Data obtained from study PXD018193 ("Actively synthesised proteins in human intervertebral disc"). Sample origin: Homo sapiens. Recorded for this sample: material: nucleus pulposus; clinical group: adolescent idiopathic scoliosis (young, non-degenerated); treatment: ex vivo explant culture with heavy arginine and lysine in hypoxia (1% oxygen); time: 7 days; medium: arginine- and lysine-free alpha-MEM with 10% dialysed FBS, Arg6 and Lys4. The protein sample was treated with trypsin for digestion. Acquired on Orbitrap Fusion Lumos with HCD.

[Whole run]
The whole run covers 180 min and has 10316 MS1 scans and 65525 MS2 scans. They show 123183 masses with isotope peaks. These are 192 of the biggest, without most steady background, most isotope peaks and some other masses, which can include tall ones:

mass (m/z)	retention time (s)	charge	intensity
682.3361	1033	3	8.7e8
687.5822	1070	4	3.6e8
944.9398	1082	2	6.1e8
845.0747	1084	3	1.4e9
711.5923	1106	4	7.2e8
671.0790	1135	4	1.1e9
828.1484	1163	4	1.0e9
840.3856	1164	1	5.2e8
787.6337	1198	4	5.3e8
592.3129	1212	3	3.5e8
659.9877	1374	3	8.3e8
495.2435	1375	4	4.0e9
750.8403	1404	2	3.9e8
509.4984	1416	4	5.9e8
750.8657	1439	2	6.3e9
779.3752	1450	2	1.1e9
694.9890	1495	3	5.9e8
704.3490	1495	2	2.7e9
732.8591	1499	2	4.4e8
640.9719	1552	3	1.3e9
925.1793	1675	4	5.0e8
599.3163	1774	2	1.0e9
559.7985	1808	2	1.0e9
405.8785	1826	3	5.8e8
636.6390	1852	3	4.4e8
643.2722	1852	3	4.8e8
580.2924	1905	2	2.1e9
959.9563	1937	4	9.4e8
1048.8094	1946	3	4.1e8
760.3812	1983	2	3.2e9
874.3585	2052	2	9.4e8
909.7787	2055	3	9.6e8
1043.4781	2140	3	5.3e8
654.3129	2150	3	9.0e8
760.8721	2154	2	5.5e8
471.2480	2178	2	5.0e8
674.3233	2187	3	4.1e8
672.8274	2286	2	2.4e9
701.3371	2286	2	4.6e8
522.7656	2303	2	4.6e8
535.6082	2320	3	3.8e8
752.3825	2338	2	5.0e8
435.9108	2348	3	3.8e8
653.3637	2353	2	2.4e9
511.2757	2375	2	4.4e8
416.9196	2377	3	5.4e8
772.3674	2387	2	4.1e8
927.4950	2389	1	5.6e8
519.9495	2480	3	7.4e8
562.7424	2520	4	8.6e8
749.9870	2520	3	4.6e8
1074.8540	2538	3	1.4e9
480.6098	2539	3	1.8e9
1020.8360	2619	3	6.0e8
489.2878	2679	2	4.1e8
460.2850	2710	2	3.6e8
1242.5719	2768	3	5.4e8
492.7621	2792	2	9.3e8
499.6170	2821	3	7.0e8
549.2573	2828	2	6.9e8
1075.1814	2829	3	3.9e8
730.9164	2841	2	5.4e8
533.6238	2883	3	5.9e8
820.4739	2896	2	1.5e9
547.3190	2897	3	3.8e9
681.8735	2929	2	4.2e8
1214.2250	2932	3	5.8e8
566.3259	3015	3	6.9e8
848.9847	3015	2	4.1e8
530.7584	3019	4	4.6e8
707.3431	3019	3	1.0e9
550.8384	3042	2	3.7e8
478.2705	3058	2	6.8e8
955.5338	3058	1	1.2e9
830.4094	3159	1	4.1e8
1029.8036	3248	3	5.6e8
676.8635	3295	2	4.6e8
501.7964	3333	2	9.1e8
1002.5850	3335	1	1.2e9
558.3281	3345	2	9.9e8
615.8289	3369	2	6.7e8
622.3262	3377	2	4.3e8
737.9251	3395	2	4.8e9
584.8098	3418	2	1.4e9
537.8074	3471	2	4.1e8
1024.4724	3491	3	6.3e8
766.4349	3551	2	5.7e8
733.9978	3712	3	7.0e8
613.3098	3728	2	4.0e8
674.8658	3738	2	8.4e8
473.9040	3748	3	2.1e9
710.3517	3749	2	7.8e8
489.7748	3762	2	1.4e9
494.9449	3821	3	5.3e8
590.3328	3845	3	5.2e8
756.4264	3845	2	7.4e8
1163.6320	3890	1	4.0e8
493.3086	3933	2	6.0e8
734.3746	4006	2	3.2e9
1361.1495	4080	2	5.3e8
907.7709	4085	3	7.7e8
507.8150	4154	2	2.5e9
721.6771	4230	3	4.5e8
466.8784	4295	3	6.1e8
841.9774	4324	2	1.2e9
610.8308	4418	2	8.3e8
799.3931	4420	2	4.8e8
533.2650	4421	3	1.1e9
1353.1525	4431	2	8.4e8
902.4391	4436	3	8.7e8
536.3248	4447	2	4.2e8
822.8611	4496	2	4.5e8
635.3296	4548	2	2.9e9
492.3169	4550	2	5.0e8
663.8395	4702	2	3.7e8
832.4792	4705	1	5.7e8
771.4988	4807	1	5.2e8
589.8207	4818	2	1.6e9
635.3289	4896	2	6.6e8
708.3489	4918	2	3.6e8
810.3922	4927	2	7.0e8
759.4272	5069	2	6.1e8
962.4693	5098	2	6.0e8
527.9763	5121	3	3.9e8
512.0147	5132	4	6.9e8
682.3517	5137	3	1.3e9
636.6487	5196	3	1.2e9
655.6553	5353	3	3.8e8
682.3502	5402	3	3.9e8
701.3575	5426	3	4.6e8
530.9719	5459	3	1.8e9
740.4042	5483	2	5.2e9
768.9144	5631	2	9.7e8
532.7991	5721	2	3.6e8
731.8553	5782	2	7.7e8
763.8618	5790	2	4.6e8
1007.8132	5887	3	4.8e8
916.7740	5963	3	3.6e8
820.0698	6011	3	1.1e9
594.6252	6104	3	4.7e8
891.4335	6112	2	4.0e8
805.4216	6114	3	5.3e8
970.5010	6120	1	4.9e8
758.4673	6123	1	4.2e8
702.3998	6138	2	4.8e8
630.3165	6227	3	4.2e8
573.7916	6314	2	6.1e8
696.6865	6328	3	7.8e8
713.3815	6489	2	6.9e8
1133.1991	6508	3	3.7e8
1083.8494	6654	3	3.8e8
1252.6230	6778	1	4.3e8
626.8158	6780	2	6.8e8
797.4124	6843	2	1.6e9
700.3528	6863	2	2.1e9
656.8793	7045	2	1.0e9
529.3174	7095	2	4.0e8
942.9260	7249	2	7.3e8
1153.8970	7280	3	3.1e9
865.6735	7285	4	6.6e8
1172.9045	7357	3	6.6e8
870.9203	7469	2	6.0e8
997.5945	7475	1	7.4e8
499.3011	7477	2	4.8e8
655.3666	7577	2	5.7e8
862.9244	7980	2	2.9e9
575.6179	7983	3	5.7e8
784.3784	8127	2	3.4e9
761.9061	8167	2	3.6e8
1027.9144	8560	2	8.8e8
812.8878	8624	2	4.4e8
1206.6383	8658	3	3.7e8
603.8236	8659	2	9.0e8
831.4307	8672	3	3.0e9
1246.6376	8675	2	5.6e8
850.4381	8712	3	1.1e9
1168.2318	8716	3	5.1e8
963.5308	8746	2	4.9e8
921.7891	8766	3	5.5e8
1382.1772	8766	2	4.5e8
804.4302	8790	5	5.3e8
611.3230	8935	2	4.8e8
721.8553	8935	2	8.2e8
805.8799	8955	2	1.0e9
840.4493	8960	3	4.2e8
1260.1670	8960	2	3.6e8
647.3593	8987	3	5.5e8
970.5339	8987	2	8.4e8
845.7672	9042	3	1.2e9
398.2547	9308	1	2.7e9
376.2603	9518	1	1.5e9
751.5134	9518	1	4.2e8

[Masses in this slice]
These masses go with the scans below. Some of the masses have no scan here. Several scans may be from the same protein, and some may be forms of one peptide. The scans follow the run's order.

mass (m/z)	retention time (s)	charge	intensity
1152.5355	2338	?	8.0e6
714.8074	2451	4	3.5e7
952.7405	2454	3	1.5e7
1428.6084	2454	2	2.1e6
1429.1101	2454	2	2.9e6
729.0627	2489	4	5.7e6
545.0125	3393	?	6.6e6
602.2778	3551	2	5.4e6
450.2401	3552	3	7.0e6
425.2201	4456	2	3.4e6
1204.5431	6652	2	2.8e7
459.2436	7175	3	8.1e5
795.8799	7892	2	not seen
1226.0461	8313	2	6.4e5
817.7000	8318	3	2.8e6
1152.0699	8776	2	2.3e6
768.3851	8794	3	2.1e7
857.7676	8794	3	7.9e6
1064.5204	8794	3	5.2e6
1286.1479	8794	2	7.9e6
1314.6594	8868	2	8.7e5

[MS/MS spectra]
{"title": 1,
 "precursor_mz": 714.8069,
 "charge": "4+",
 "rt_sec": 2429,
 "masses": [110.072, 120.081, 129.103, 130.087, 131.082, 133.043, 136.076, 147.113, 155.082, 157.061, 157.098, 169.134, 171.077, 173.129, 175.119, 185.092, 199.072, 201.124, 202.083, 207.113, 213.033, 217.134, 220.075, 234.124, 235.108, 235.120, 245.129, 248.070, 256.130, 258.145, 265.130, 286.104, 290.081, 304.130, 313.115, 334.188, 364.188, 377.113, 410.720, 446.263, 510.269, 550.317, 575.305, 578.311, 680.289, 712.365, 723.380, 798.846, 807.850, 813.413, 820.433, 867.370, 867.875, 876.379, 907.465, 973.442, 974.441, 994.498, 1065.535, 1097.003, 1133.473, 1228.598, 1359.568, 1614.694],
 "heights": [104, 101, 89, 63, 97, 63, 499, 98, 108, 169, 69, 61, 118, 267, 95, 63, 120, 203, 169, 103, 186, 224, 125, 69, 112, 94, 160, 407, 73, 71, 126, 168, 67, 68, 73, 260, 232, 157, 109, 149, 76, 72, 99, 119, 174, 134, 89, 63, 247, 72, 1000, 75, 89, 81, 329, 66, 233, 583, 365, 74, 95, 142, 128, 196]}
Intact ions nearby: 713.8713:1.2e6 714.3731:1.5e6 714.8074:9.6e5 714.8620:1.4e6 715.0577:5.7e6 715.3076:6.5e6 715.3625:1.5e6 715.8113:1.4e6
Top hit: SC[Carbamidomethyl]ESNSPFPVHPGTPEC[Carbamidomethyl]C[Carbamidomethyl]THEGLEK
Match confidence: confident, 99%
Other candidates: none found
Protein: Vitamin D-binding protein (GC, Q3MHN5, Bos taurus), a common contaminant
Annotated peaks: 110.072 is imm(H), 120.081 is imm(F), 129.103 is y1-H2O+, 130.087 is y1-NH3+, 133.043 is imm(C(cam)), 147.113 is y1+, 220.075 is a2+, 248.070 is b2+, 256.130 is int PGT, 258.145 is y2-H2O+, 334.188 is int PVH, 377.113 is b3+, 446.263 is y4+, 575.305 is y5+, 578.311 is int PFPVH, 680.289 is y11++, 712.365 is y6+, 798.846 is y14-H2O++, 807.850 is y14++, 813.413 is y7+, 867.370 is y15-H2O++, 867.875 is y15-H2O++ isotope, 876.379 is y15++, 973.442 is y8+, 974.441 is y17++, 1133.473 is y9+, 1359.568 is y11+, 1614.694 is y14+

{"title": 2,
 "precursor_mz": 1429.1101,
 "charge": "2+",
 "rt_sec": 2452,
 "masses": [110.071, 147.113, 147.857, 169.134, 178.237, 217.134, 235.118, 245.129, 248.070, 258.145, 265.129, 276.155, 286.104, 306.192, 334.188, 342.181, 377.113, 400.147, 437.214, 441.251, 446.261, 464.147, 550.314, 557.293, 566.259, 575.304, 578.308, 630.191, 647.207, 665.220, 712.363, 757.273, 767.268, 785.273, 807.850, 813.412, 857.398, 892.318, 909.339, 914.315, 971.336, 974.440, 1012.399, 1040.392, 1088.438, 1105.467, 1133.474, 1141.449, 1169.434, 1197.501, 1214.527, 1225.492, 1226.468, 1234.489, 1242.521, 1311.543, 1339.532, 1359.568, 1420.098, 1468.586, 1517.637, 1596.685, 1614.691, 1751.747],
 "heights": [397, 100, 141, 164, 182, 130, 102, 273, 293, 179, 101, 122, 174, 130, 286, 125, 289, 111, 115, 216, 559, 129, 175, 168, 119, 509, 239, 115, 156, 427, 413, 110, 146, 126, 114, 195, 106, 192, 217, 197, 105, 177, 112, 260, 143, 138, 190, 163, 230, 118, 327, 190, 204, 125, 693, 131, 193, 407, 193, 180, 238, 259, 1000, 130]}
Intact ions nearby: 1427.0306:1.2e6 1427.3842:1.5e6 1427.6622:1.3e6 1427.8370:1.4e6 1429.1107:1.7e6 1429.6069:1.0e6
Top hit: SC[Carbamidomethyl]ESNSPFPVHPGTPEC[Carbamidomethyl]C[Carbamidomethyl]THEGLEK via the M+1 peak
Match confidence: confident, 99%
Other candidates: none found
Protein: Vitamin D-binding protein (GC, Q3MHN5, Bos taurus), a common contaminant
Annotated peaks: 110.071 is imm(H), 147.113 is y1+, 217.134 is int PF-CO, 235.118 is int HP, 245.129 is int PF, 248.070 is b2+, 258.145 is y2-H2O+, 276.155 is y2+, 334.188 is int PVH, 342.181 is int PFP, 377.113 is b3+, 437.214 is int HEGL, 441.251 is int PFPV, 446.261 is y4+, 464.147 is b4+, 557.293 is y5-H2O+, 575.304 is y5+, 578.308 is int PFPVH, 647.207 is b6-H2O+, 665.220 is b6+, 712.363 is y6+, 785.273 is int PEC[Carbamidomethyl]C[Carbamidomethyl]TH, 807.850 is y14++, 813.412 is y7+, 892.318 is b8-NH3+, 909.339 is b8+, 974.440 is y17++, 1088.438 is b10-NH3+, 1105.467 is b10+, 1133.474 is y9+, 1141.449 is b20++, 1214.527 is a11+, 1225.492 is b11-NH3+, 1234.489 is b22++, 1242.521 is b11+, 1359.568 is y11+, 1420.098 is prec-NH3++, 1517.637 is y13+, 1596.685 is y14-H2O+, 1614.691 is y14+, 1751.747 is y15+

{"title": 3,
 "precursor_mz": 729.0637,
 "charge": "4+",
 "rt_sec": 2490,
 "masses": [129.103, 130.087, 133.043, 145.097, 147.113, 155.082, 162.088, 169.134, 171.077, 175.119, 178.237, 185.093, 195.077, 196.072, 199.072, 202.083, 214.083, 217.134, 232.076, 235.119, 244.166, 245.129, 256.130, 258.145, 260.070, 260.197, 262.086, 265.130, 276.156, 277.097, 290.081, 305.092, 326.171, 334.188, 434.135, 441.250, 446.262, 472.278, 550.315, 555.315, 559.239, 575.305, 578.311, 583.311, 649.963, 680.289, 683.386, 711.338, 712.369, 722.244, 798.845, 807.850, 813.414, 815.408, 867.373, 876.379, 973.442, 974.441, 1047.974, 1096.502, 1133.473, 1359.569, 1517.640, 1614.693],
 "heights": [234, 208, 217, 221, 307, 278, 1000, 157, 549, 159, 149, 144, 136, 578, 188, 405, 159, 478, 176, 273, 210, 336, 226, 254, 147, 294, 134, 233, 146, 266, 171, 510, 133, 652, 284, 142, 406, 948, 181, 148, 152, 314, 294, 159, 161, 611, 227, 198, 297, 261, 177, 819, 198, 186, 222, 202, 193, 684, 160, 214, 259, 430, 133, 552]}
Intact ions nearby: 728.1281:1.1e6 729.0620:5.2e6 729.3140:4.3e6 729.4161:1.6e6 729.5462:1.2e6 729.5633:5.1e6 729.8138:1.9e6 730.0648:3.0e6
Relative to scan 1, this peptide measures about 57.03 Da heavier. Recurring here: that scan's y8+, y9+, y11+, y11++, y14+, y14++, y15++ and y17++. Moved by the same mass: scan 1's b2+ to 305.092, b3+ to 434.135.
Top hit: [Carbamidomethyl]-SC[Carbamidomethyl]ESNSPFPVHPGTPEC[Carbamidomethyl]C[Carbamidomethyl]THEGLEK
Match confidence: probable, 85%
Other candidates: none found
Protein: Vitamin D-binding protein (GC, Q3MHN5, Bos taurus), a common contaminant
Annotated peaks: 129.103 is y1-H2O+, 130.087 is y1-NH3+, 133.043 is imm(C(cam)), 147.113 is y1+, 155.082 is int PG, 185.093 is int SP, 202.083 is int SN, 217.134 is int PF-CO, 235.119 is int HP, 245.129 is int PF, 256.130 is int PGT, 258.145 is y2-H2O+, 262.086 is int C[Carbamidomethyl]T, 276.156 is y2+, 277.097 is a2+, 290.081 is int C[Carbamidomethyl]E, 305.092 is b2+, 334.188 is int PVH, 434.135 is b3+, 441.250 is int PFPV, 446.262 is y4+, 575.305 is y5+, 578.311 is int PFPVH, 649.963 is y17+++, 680.289 is y11++, 712.369 is y6+, 722.244 is b6+, 798.845 is y14-H2O++, 807.850 is y14++, 813.414 is y7+, 867.373 is y15-H2O++, 876.379 is y15++, 973.442 is y8+, 974.441 is y17++, 1047.974 is y18++, 1096.502 is y19++, 1133.473 is y9+, 1359.569 is y11+, 1517.640 is y13+, 1614.693 is y14+

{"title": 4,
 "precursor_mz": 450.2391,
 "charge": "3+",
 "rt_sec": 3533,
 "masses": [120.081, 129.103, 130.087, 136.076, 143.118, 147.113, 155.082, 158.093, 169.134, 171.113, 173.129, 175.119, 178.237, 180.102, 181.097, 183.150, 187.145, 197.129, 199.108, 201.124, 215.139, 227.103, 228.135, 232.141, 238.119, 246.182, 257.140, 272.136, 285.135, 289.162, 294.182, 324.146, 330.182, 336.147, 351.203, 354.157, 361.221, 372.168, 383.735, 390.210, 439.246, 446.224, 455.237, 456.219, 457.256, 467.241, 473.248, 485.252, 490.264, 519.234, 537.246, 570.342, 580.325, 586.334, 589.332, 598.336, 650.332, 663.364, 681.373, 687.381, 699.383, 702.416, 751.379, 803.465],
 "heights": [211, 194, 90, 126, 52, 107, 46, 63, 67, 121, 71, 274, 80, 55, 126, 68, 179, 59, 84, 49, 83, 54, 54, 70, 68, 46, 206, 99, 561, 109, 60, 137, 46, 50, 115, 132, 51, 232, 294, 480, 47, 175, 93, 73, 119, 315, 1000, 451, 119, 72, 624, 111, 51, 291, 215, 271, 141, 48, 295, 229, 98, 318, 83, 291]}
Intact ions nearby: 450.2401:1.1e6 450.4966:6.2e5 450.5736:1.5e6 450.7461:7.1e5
Top hit: HFSLLTIM[Oxidation]TNR
Match confidence: confident, 99%
Other candidates: none found
Protein: Vitamin D-binding protein (GC, Q3MHN5, Bos taurus), a common contaminant
Annotated peaks: 120.081 is imm(F), 158.093 is y1-NH3+, 173.129 is int SL-CO, 175.119 is y1+, 187.145 is int LT-CO, 197.129 is int LT-H2O, 201.124 is int SL, 215.139 is int LT, 257.140 is a2+, 272.136 is y2-NH3+, 285.135 is b2+, 289.162 is y2+, 354.157 is b3-H2O+, 372.168 is b3+, 390.210 is y3+, 457.256 is a4+, 467.241 is b4-H2O+, 473.248 is y4-CH4SO+, 485.252 is b4+, 519.234 is y4-H2O+, 537.246 is y4+, 570.342 is a5+, 580.325 is b5-H2O+, 586.334 is y5-CH4SO+, 598.336 is b5+, 650.332 is y5+, 681.373 is b6-H2O+, 687.381 is y6-CH4SO+, 699.383 is b6+, 751.379 is y6+

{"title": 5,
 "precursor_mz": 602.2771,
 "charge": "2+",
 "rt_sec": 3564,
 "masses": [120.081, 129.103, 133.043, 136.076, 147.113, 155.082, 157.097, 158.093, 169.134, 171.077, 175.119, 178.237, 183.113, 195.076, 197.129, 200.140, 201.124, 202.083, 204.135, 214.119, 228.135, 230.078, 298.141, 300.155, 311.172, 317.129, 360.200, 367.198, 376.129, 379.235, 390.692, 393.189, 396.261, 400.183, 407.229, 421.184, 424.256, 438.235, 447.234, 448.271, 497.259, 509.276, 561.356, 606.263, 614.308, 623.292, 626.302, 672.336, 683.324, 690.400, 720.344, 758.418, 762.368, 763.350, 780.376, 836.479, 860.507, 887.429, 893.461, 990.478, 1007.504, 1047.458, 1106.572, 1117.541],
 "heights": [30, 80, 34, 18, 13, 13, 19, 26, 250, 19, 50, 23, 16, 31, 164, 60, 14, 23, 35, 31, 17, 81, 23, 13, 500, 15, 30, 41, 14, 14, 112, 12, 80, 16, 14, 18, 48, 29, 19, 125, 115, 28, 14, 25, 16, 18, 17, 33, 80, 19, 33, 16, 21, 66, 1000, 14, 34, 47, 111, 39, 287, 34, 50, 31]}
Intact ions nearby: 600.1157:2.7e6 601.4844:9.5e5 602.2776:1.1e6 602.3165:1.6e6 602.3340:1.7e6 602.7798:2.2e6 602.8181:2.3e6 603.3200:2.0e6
Top hit: [Carbamyl]-IC[Carbamidomethyl]SQYAAYGK
Match confidence: possible, 40%
Other candidates: none found
Protein: Vitamin D-binding protein (GC, Q3MHN5, Bos taurus), a common contaminant, if the peptide is right
Annotated peaks: 129.103 is a1+, 133.043 is imm(C(cam)), 136.076 is imm(Y), 147.113 is y1+, 157.097 is b1+, 204.135 is y2+, 317.129 is b2+, 367.198 is y3+, 438.235 is y4+, 509.276 is y5+, 672.336 is y6+, 887.429 is y8+, 1047.458 is y9+

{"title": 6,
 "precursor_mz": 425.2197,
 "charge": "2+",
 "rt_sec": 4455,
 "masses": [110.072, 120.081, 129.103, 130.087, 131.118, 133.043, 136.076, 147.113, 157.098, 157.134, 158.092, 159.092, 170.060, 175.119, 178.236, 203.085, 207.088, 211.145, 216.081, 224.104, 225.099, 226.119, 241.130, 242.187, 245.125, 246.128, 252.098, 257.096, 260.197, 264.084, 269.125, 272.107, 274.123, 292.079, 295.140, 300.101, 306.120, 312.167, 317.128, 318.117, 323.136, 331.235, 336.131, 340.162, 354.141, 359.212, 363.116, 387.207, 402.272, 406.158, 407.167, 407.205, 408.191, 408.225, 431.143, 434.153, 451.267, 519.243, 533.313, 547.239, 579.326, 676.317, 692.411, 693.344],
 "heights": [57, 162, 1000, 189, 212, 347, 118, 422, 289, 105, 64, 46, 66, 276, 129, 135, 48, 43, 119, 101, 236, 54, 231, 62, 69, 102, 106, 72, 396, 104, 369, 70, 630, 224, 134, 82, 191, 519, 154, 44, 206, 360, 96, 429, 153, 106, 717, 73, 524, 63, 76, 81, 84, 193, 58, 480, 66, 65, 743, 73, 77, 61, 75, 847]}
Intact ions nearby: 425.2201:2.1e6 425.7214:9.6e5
Top hit: [Carbamyl]-LC[Carbamidomethyl]MAALK
Match confidence: probable, 85%
Other candidates: none found
Protein: Vitamin D-binding protein (GC, Q3MHN5, Bos taurus), a common contaminant
Annotated peaks: 129.103 is a1+, 130.087 is y1-NH3+, 133.043 is imm(C(cam)), 147.113 is y1+, 157.098 is b1+, 242.187 is y2-H2O+, 260.197 is y2+, 274.123 is int MAA, 317.128 is b2+, 331.235 is y3+, 363.116 is int C[Carbamidomethyl]MA, 387.207 is int MAAL, 402.272 is y4+, 434.153 is int C[Carbamidomethyl]MAA, 533.313 is y5+, 676.317 is y6-NH3+, 693.344 is y6+

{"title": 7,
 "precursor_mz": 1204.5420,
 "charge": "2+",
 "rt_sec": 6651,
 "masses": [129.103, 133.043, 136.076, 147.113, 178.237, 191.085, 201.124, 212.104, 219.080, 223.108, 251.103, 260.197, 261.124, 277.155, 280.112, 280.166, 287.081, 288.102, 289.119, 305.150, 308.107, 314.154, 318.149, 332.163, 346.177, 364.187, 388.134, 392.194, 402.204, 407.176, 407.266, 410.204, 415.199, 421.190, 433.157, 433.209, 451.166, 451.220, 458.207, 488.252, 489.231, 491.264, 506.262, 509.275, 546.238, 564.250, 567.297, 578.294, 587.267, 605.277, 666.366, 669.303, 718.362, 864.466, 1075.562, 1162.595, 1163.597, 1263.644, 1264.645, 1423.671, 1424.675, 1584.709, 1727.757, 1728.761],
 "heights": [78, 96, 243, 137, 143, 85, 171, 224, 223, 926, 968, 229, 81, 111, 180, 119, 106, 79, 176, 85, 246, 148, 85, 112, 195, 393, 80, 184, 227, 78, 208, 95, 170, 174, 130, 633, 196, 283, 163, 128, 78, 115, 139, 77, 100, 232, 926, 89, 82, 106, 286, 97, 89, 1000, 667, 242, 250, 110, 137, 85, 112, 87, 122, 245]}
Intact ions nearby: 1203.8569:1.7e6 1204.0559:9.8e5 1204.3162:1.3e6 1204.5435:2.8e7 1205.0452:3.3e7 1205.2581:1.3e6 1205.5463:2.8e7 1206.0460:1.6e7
Top hit: SYLSMVGSC[Carbamidomethyl]C[Carbamidomethyl]TSPNPTVC[Carbamidomethyl]FLK
Match confidence: confident, 99%
Other candidates: none found
Protein: Vitamin D-binding protein (GC, Q3MHN5, Bos taurus), a common contaminant
Annotated peaks: 129.103 is y1-H2O+, 133.043 is imm(C(cam)), 136.076 is imm(Y), 147.113 is y1+, 191.085 is int SM-CO, 201.124 is int LS, 212.104 is int PN, 219.080 is int SM, 223.108 is a2+, 251.103 is b2+, 260.197 is y2+, 277.155 is int YL, 280.112 is int C[Carbamidomethyl]F-CO, 308.107 is int C[Carbamidomethyl]F, 314.154 is int LSM-H2O, 318.149 is int SMV, 332.163 is int LSM, 346.177 is b3-H2O+, 364.187 is b3+, 407.176 is int VC[Carbamidomethyl]F, 407.266 is y3+, 410.204 is int PNPT, 421.190 is int C[Carbamidomethyl]FL, 433.209 is b4-H2O+, 451.220 is b4+, 458.207 is int PTVC[Carbamidomethyl], 509.275 is int PNPTV, 564.250 is b5-H2O+, 567.297 is y4+, 605.277 is int PTVC[Carbamidomethyl]F, 666.366 is y5+, 669.303 is int PNPTVC[Carbamidomethyl], 718.362 is int PTVC[Carbamidomethyl]FL, 864.466 is y7+, 1075.562 is y9+, 1162.595 is y10+, 1163.597 is y10+ isotope, 1263.644 is y11+, 1264.645 is y11+ isotope, 1423.671 is y12+, 1424.675 is y12+ isotope, 1727.757 is y15+, 1728.761 is y15+ isotope

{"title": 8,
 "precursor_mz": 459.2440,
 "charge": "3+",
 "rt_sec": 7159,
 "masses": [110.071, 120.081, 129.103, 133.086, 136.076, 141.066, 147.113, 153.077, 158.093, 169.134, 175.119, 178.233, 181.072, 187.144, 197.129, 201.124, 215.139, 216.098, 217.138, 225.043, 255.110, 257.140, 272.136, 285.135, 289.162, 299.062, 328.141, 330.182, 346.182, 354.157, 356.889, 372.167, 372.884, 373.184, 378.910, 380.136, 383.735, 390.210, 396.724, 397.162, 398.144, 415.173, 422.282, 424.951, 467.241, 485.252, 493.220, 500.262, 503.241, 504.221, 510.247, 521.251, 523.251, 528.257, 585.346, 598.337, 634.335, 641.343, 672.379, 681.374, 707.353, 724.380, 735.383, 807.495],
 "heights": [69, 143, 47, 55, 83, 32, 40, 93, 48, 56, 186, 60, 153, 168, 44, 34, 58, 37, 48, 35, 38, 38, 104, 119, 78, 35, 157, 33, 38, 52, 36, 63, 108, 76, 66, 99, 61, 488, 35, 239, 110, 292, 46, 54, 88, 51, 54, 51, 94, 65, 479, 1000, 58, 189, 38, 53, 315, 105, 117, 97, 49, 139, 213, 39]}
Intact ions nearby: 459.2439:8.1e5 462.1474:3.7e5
Relative to scan 4, the neutral mass is about 27.01 Da heavier. Recurring here: scan 4's y1+, y2+ and y3+.
Top hit: [Carbamyl]-HFSLLTIMTNR
Match confidence: probable, 90%
Other candidates: none found
Protein: Vitamin D-binding protein (GC, Q3MHN5, Bos taurus), a common contaminant
Annotated peaks: 110.071 is imm(H), 120.081 is imm(F), 153.077 is a1+, 158.093 is y1-NH3+, 175.119 is y1+, 181.072 is b1+, 187.144 is int LT-CO, 197.129 is int LT-H2O, 201.124 is int SL, 215.139 is int LT, 216.098 is int TN, 272.136 is y2-NH3+, 289.162 is y2+, 328.141 is b2+, 346.182 is int TIM, 373.184 is y3-NH3+, 390.210 is y3+, 397.162 is b3-H2O+, 415.173 is b3+, 500.262 is a4+, 503.241 is y4-H2O+, 504.221 is y4-NH3+, 510.247 is b4-H2O+, 521.251 is y4+, 528.257 is b4+, 634.335 is y5+, 641.343 is b5+, 724.380 is b6-H2O+, 735.383 is y6+

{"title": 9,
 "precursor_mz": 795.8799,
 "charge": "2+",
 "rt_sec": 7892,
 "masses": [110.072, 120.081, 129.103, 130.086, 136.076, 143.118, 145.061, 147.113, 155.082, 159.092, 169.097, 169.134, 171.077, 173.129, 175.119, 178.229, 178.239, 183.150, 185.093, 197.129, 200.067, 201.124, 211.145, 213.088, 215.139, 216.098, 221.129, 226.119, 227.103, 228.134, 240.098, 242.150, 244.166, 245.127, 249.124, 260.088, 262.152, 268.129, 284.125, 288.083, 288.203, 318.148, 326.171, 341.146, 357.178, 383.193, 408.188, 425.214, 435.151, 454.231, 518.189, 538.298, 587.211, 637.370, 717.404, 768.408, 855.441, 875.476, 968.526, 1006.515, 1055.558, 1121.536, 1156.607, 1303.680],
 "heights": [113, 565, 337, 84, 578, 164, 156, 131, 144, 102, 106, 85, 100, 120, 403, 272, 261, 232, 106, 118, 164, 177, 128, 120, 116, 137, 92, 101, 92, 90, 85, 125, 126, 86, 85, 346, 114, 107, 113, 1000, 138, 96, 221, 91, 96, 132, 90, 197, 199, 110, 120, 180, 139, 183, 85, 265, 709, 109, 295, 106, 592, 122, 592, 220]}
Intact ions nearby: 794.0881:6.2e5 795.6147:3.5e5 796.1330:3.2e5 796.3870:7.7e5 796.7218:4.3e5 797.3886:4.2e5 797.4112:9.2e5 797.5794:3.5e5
Top hit: [Carbamyl]-EDFTSLSMVLYSR
Match confidence: probable, 90%
Other candidates: none found
Protein: Vitamin D-binding protein (GC, Q3MHN5, Bos taurus), a common contaminant
Annotated peaks: 120.081 is imm(F), 136.076 is imm(Y), 145.061 is a1+, 173.129 is int SL-CO, 175.119 is y1+, 201.124 is int SL, 221.129 is int FT-CO, 245.127 is y2-NH3+, 249.124 is int FT, 260.088 is a2+, 262.152 is y2+, 288.083 is b2+, 318.148 is int SMV, 408.188 is y3-NH3+, 425.214 is y3+, 435.151 is b3+, 518.189 is b4-H2O+, 538.298 is y4+, 637.370 is y5+, 768.408 is y6+, 855.441 is y7+, 968.526 is y8+, 1055.558 is y9+, 1156.607 is y10+, 1303.680 is y11+

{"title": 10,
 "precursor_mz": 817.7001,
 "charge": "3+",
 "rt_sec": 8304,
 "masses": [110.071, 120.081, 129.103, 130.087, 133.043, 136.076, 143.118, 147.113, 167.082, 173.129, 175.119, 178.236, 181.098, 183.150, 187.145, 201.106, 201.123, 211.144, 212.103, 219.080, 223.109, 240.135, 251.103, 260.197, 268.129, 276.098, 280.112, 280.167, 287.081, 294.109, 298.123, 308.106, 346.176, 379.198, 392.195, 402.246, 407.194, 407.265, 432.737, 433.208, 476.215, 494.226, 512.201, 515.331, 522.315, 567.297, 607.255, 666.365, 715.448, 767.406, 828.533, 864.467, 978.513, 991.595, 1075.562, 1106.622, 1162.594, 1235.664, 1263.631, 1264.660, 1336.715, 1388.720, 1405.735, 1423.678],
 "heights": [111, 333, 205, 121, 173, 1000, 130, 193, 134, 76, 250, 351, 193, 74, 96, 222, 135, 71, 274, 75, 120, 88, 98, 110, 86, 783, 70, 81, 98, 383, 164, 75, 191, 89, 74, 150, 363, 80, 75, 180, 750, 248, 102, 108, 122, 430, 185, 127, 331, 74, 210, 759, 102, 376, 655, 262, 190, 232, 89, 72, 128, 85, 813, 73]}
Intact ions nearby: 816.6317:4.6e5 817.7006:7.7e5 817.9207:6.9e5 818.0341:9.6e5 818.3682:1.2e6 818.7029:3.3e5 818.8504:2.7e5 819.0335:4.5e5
Relative to scan 7, the neutral mass is about 43.01 Da heavier. Shared peaks include scan 7's y3+, y4+, y5+, y7+, y9+, y10+, y11+ and y12+. Moved by the same mass: that scan's b2+ to 294.109, b3+ to 407.194, b4+ to 494.226.
Top hit: [Carbamyl]-SYLSMVGSC[Carbamidomethyl]C[Carbamidomethyl]TSPNPTVC[Carbamidomethyl]FLK
Match confidence: probable, 90%
Other candidates: none found
Protein: Vitamin D-binding protein (GC, Q3MHN5, Bos taurus), a common contaminant
Annotated peaks: 120.081 is imm(F), 129.103 is y1-H2O+, 130.087 is y1-NH3+, 133.043 is imm(C(cam)), 136.076 is imm(Y), 147.113 is y1+, 173.129 is int LS-CO, 201.123 is int LS, 212.103 is int PN, 219.080 is int SM, 260.197 is y2+, 276.098 is b2-H2O+, 280.112 is int C[Carbamidomethyl]F-CO, 294.109 is b2+, 308.106 is int C[Carbamidomethyl]F, 379.198 is a3+, 407.194 is b3+, 407.265 is y3+, 432.737 is y7++, 476.215 is b4-H2O+, 494.226 is b4+, 567.297 is y4+, 607.255 is b5-H2O+, 666.365 is y5+, 767.406 is y6+, 864.467 is y7+, 978.513 is y8+, 1075.562 is y9+, 1162.594 is y10+, 1263.631 is y11+, 1423.678 is y12+

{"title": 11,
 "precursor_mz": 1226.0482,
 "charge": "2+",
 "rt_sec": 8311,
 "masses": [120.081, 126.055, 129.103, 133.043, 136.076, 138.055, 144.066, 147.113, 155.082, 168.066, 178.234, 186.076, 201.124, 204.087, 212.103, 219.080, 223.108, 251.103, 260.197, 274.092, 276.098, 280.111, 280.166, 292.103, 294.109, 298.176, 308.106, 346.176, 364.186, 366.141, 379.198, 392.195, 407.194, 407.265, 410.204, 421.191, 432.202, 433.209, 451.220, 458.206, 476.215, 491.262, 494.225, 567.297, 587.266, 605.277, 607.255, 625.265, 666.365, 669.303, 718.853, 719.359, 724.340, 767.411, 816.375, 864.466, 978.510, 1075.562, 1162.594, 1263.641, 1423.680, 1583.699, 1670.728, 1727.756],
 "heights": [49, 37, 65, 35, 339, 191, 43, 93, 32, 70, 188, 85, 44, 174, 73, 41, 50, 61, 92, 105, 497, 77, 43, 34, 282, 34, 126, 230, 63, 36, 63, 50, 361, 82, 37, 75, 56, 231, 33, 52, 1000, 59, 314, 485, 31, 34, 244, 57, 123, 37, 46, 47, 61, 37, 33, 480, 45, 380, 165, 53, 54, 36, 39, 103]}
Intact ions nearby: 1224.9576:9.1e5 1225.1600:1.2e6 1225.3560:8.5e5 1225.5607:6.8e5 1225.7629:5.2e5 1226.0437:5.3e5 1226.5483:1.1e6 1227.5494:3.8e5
The same neutral mass as scan 10, in a different charge state and at about the same time. Shared peaks include that scan's y5+, y6+, y7+, y8+, y9+, y10+, y11+ and y12+.
Top hit: [Carbamyl]-SYLSMVGSC[Carbamidomethyl]C[Carbamidomethyl]TSPNPTVC[Carbamidomethyl]FLK
Match confidence: probable, 90%
Other candidates: none found
Protein: Vitamin D-binding protein (GC, Q3MHN5, Bos taurus), a common contaminant
Annotated peaks: 120.081 is imm(F), 129.103 is y1-H2O+, 133.043 is imm(C(cam)), 136.076 is imm(Y), 147.113 is y1+, 201.124 is int LS, 212.103 is int PN, 219.080 is int SM, 260.197 is y2+, 276.098 is b2-H2O+, 280.111 is int C[Carbamidomethyl]F-CO, 280.166 is int PTV-H2O, 294.109 is b2+, 298.176 is int PTV, 308.106 is int C[Carbamidomethyl]F, 346.176 is int YLS-H2O, 364.186 is int YLS, 379.198 is a3+, 407.194 is b3+, 407.265 is y3+, 410.204 is int PNPT, 421.191 is int C[Carbamidomethyl]FL, 458.206 is int PTVC[Carbamidomethyl], 476.215 is b4-H2O+, 494.225 is b4+, 567.297 is y4+, 605.277 is int PTVC[Carbamidomethyl]F, 607.255 is b5-H2O+, 625.265 is b5+, 666.365 is y5+, 669.303 is int PNPTVC[Carbamidomethyl], 724.340 is b6+, 767.411 is y6+, 864.466 is y7+, 978.510 is y8+, 1075.562 is y9+, 1162.594 is y10+, 1263.641 is y11+, 1423.680 is y12+, 1583.699 is y13+, 1670.728 is y14+, 1727.756 is y15+

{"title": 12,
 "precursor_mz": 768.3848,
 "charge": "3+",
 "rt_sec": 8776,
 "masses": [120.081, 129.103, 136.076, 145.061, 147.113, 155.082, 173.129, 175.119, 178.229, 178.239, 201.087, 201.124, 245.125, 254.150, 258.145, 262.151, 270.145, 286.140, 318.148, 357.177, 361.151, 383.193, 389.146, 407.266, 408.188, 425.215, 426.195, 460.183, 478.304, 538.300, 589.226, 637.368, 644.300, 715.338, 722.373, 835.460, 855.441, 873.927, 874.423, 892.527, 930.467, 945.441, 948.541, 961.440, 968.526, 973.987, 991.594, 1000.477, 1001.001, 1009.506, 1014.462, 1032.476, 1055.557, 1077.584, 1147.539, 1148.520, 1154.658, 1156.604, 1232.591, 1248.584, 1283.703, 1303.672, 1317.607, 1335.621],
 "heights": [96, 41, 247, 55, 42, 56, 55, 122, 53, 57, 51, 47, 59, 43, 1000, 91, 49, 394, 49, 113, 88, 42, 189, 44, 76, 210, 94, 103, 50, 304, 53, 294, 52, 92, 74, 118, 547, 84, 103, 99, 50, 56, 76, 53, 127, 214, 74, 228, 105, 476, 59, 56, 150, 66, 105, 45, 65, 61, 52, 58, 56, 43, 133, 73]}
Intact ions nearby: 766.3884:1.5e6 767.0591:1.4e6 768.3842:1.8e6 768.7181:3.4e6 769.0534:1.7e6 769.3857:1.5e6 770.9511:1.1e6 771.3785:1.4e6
Compared with scan 9, this peptide measures about 712.39 Da heavier. The peaks in common include that scan's y3+, y4+, y5+, y7+, y8+, y9+, y10+ and y11+. Moved by the same mass: that scan's b2+ to 1000.477 (b9+ here), b3+ to 1147.539 (b10+ here).
Top hit: [Carbamyl]-DLASLGREDFTSLSMVLYSR
Match confidence: possible, 50%
Other candidates: none found
Protein: Vitamin D-binding protein (GC, Q3MHN5, Bos taurus), a common contaminant, if the peptide is right
Annotated peaks: 120.081 is imm(F), 136.076 is imm(Y), 175.119 is y1+, 245.125 is y2-NH3+, 258.145 is int SLG, 262.151 is y2+, 318.148 is int SMV, 408.188 is y3-NH3+, 425.215 is y3+, 538.300 is y4+, 637.368 is y5+, 855.441 is y7+, 874.423 is b16-H2O++, 968.526 is y8+, 1000.477 is b9+, 1055.557 is y9+, 1147.539 is b10+, 1156.604 is y10+, 1248.584 is b11+, 1303.672 is y11+, 1317.607 is b12-H2O+, 1335.621 is b12+

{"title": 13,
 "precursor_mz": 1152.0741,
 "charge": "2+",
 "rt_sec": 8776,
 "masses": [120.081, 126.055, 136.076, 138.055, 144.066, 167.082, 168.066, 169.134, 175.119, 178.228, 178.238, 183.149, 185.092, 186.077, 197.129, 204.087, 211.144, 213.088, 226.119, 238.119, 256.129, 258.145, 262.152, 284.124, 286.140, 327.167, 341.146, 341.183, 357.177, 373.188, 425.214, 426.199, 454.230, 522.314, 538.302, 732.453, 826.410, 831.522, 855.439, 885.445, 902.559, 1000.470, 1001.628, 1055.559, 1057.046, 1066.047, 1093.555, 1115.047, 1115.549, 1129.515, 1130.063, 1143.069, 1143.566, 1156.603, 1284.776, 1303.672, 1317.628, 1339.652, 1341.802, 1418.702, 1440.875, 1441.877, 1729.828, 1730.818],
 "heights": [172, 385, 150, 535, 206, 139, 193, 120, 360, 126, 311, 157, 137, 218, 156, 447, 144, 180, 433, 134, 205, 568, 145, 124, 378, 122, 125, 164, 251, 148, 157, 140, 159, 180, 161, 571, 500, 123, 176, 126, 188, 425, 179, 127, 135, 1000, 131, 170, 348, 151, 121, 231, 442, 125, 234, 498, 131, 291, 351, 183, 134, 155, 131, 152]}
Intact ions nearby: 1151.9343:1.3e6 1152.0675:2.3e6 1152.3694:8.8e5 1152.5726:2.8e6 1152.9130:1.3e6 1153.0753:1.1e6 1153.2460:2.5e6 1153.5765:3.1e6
Top hit: no peptide assigned

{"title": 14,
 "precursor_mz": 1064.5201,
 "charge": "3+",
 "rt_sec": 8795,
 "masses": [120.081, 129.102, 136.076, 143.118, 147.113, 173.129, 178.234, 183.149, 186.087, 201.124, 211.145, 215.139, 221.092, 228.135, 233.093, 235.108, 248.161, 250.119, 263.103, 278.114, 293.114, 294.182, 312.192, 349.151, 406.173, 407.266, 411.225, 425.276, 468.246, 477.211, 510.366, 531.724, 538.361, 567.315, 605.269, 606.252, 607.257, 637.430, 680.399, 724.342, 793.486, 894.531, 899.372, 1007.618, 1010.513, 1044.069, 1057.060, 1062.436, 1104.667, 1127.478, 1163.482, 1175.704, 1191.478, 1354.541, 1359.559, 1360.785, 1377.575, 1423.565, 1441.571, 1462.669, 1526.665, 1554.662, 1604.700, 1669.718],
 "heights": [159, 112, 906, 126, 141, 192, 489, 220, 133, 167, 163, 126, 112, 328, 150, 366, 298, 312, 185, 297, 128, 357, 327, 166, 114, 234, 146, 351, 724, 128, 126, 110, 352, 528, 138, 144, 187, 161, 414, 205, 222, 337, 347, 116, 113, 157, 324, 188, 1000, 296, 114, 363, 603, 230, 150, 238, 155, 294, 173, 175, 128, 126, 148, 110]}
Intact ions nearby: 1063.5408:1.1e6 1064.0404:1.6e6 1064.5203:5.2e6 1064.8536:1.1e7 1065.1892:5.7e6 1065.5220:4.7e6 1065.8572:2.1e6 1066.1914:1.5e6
Top hit: DFADRFM[Oxidation]YEYSINYGQAPLTLLVGYTK
Match confidence: confident, 99%
Other candidates: none found
Protein: Vitamin D-binding protein (GC, Q3MHN5, Bos taurus), a common contaminant
Annotated peaks: 120.081 is imm(F), 129.102 is y1-H2O+, 136.076 is imm(Y), 147.113 is y1+, 173.129 is int SI-CO, 183.149 is int PL-CO, 186.087 is int GQ, 201.124 is int SI, 211.145 is int PL, 215.139 is int LT, 221.092 is int YG, 228.135 is int IN, 235.108 is a2+, 248.161 is y2+, 250.119 is int NY-CO, 263.103 is b2+, 278.114 is int NY, 293.114 is int YE, 294.182 is int PLT-H2O, 312.192 is int PLT, 349.151 is int YGQ, 411.225 is y3+, 425.276 is int PLTL, 468.246 is y4+, 531.724 is b8++, 538.361 is int PLTLL, 567.315 is y5+, 605.269 is b5+, 637.430 is int PLTLLV, 680.399 is y6+, 793.486 is y7+, 894.531 is y8+, 899.372 is b7+, 1007.618 is y9+, 1062.436 is b8+, 1104.667 is y10+, 1127.478 is b9-CH4SO+, 1163.482 is a9+, 1175.704 is y11+, 1191.478 is b9+, 1354.541 is b10+, 1360.785 is y13+, 1377.575 is b11-CH4SO+, 1423.565 is b11-H2O+, 1441.571 is b11+, 1526.665 is a12+, 1554.662 is b12+, 1604.700 is b13-CH4SO+

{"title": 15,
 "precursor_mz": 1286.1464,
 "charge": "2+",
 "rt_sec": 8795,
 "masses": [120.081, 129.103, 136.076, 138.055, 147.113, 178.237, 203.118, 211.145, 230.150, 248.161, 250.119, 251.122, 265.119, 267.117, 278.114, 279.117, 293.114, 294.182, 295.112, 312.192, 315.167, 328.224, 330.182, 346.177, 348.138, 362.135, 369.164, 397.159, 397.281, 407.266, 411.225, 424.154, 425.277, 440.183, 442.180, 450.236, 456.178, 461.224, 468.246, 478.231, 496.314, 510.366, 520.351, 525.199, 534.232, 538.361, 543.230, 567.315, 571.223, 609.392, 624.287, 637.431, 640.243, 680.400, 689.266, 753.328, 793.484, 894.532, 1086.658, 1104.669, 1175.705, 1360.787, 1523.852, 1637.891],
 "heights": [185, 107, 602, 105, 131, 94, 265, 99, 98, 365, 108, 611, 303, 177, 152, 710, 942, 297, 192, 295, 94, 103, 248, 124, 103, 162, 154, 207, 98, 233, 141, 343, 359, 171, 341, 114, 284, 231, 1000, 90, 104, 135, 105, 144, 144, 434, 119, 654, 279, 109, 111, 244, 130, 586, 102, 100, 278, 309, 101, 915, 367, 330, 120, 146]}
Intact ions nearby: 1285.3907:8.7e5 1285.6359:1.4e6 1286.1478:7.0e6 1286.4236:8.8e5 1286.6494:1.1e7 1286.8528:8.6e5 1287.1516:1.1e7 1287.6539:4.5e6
Compared with scan 14, this peptide measures about 620.26 Da lighter. The peaks in common include that scan's y4+, y5+, y6+, y7+, y8+, y10+, y11+ and y13+. Moved by the same mass: that scan's b7+ to 279.117 (b2+ here), b8+ to 442.180 (b3+ here), b9+ to 571.223 (b4+ here).
Top hit: FMYEYSINYGQAPLTLLVGYTK
Match confidence: confident, 99%
Other candidates: none found
Protein: Vitamin D-binding protein (GC, Q3MHN5, Bos taurus), a common contaminant
Annotated peaks: 120.081 is imm(F), 129.103 is y1-H2O+, 136.076 is imm(Y), 147.113 is y1+, 211.145 is int PL, 230.150 is y2-H2O+, 248.161 is y2+, 250.119 is int NY-CO, 251.122 is a2+, 265.119 is int YT, 267.117 is int MY-CO, 278.114 is int NY, 279.117 is b2+, 293.114 is int YE, 294.182 is int PLT-H2O, 295.112 is int MY, 312.192 is int PLT, 315.167 is int SIN, 328.224 is int LTL, 411.225 is y3+, 424.154 is int MYE, 425.277 is int PLTL, 442.180 is b3+, 450.236 is y4-H2O+, 456.178 is int YEY, 468.246 is y4+, 478.231 is int YSIN, 538.361 is int PLTLL, 543.230 is a4+, 567.315 is y5+, 571.223 is b4+, 637.431 is int PLTLLV, 680.400 is y6+, 793.484 is y7+, 894.532 is y8+, 1086.658 is y10-H2O+, 1104.669 is y10+, 1175.705 is y11+, 1360.787 is y13+, 1523.852 is y14+, 1637.891 is y15+

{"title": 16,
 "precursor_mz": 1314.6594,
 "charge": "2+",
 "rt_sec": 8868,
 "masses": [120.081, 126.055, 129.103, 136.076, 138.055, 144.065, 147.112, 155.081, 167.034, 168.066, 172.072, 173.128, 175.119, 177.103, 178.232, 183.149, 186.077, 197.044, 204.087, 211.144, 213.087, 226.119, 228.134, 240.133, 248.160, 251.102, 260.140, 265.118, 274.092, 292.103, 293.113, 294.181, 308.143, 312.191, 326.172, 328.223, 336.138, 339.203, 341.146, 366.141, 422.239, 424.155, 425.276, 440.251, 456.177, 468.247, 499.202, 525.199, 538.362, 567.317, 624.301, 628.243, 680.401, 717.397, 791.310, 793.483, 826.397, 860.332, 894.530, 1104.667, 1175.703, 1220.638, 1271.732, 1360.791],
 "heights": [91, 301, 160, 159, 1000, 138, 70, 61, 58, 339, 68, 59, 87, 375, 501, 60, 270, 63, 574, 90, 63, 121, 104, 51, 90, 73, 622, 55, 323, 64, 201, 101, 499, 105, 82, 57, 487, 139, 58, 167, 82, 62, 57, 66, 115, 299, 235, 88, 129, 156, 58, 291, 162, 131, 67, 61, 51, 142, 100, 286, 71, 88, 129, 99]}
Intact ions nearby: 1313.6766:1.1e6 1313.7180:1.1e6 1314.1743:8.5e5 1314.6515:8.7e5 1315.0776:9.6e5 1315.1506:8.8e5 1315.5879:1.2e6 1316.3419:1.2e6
Relative to scan 15, the neutral mass is about 57.03 Da heavier. Recurring here: that scan's y4+, y5+, y6+, y7+, y8+, y10+, y11+ and y13+. Shifted by that mass: scan 15's b2+ to 336.138, b3+ to 499.202, b4+ to 628.243.
Top hit: [Carbamidomethyl]-FMYEYSINYGQAPLTLLVGYTK
Match confidence: likely, 75%
Other candidates: none found
Protein: Vitamin D-binding protein (GC, Q3MHN5, Bos taurus), a common contaminant, if the peptide is right
Annotated peaks: 120.081 is imm(F), 129.103 is y1-H2O+, 136.076 is imm(Y), 147.112 is y1+, 177.103 is a1+, 248.160 is y2+, 294.181 is int PLT-H2O, 308.143 is a2+, 312.191 is int PLT, 328.223 is int LTL, 336.138 is b2+, 424.155 is int MYE, 425.276 is int PLTL, 456.177 is int YEY, 468.247 is y4+, 499.202 is b3+, 538.362 is int PLTLL, 567.317 is y5+, 628.243 is b4+, 680.401 is y6+, 791.310 is b5+, 793.483 is y7+, 860.332 is b6-H2O+, 894.530 is y8+, 1104.667 is y10+, 1175.703 is y11+, 1360.791 is y13+

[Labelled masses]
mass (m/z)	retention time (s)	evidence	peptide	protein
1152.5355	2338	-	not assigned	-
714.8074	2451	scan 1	SC[Carbamidomethyl]ESNSPFPVHPGTPEC[Carbamidomethyl]C[Carbamidomethyl]THEGLEK	GC of Bos taurus, a contaminant
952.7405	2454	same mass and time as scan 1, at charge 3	SC[Carbamidomethyl]ESNSPFPVHPGTPEC[Carbamidomethyl]C[Carbamidomethyl]THEGLEK	GC of Bos taurus, a contaminant
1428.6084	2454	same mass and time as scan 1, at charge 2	SC[Carbamidomethyl]ESNSPFPVHPGTPEC[Carbamidomethyl]C[Carbamidomethyl]THEGLEK	GC of Bos taurus, a contaminant
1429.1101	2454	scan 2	SC[Carbamidomethyl]ESNSPFPVHPGTPEC[Carbamidomethyl]C[Carbamidomethyl]THEGLEK via the M+1 peak	GC of Bos taurus, a contaminant
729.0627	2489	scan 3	[Carbamidomethyl]-SC[Carbamidomethyl]ESNSPFPVHPGTPEC[Carbamidomethyl]C[Carbamidomethyl]THEGLEK	GC of Bos taurus, a contaminant
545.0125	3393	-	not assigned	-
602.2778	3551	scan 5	[Carbamyl]-IC[Carbamidomethyl]SQYAAYGK (only a guess)	GC of Bos taurus, a contaminant, if the peptide is right
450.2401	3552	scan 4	HFSLLTIM[Oxidation]TNR	GC of Bos taurus, a contaminant
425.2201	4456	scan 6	[Carbamyl]-LC[Carbamidomethyl]MAALK	GC of Bos taurus, a contaminant
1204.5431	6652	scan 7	SYLSMVGSC[Carbamidomethyl]C[Carbamidomethyl]TSPNPTVC[Carbamidomethyl]FLK	GC of Bos taurus, a contaminant
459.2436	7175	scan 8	[Carbamyl]-HFSLLTIMTNR	GC of Bos taurus, a contaminant
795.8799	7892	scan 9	[Carbamyl]-EDFTSLSMVLYSR	GC of Bos taurus, a contaminant
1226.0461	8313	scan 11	[Carbamyl]-SYLSMVGSC[Carbamidomethyl]C[Carbamidomethyl]TSPNPTVC[Carbamidomethyl]FLK	GC of Bos taurus, a contaminant
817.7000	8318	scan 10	[Carbamyl]-SYLSMVGSC[Carbamidomethyl]C[Carbamidomethyl]TSPNPTVC[Carbamidomethyl]FLK	GC of Bos taurus, a contaminant
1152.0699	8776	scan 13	not assigned	-
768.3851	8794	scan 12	[Carbamyl]-DLASLGREDFTSLSMVLYSR (uncertain)	GC of Bos taurus, a contaminant, if the peptide is right
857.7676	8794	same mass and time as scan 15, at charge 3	FMYEYSINYGQAPLTLLVGYTK	GC of Bos taurus, a contaminant
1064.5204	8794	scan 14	DFADRFM[Oxidation]YEYSINYGQAPLTLLVGYTK	GC of Bos taurus, a contaminant
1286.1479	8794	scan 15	FMYEYSINYGQAPLTLLVGYTK	GC of Bos taurus, a contaminant
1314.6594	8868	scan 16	[Carbamidomethyl]-FMYEYSINYGQAPLTLLVGYTK (uncertain)	GC of Bos taurus, a contaminant, if the peptide is right

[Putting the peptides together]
- Scans 1, 2, 3, 4, 6, 7, 8, 9, 10, 11, 14 and 15: 7 peptides of Vitamin D-binding protein (GC, Q3MHN5, Bos taurus), a common contaminant. These scans cover residues 38-50, 95-119, 121-127, 154-201 and 208-218 of its 474 residues. Scans 5, 12 and 16 may belong here too.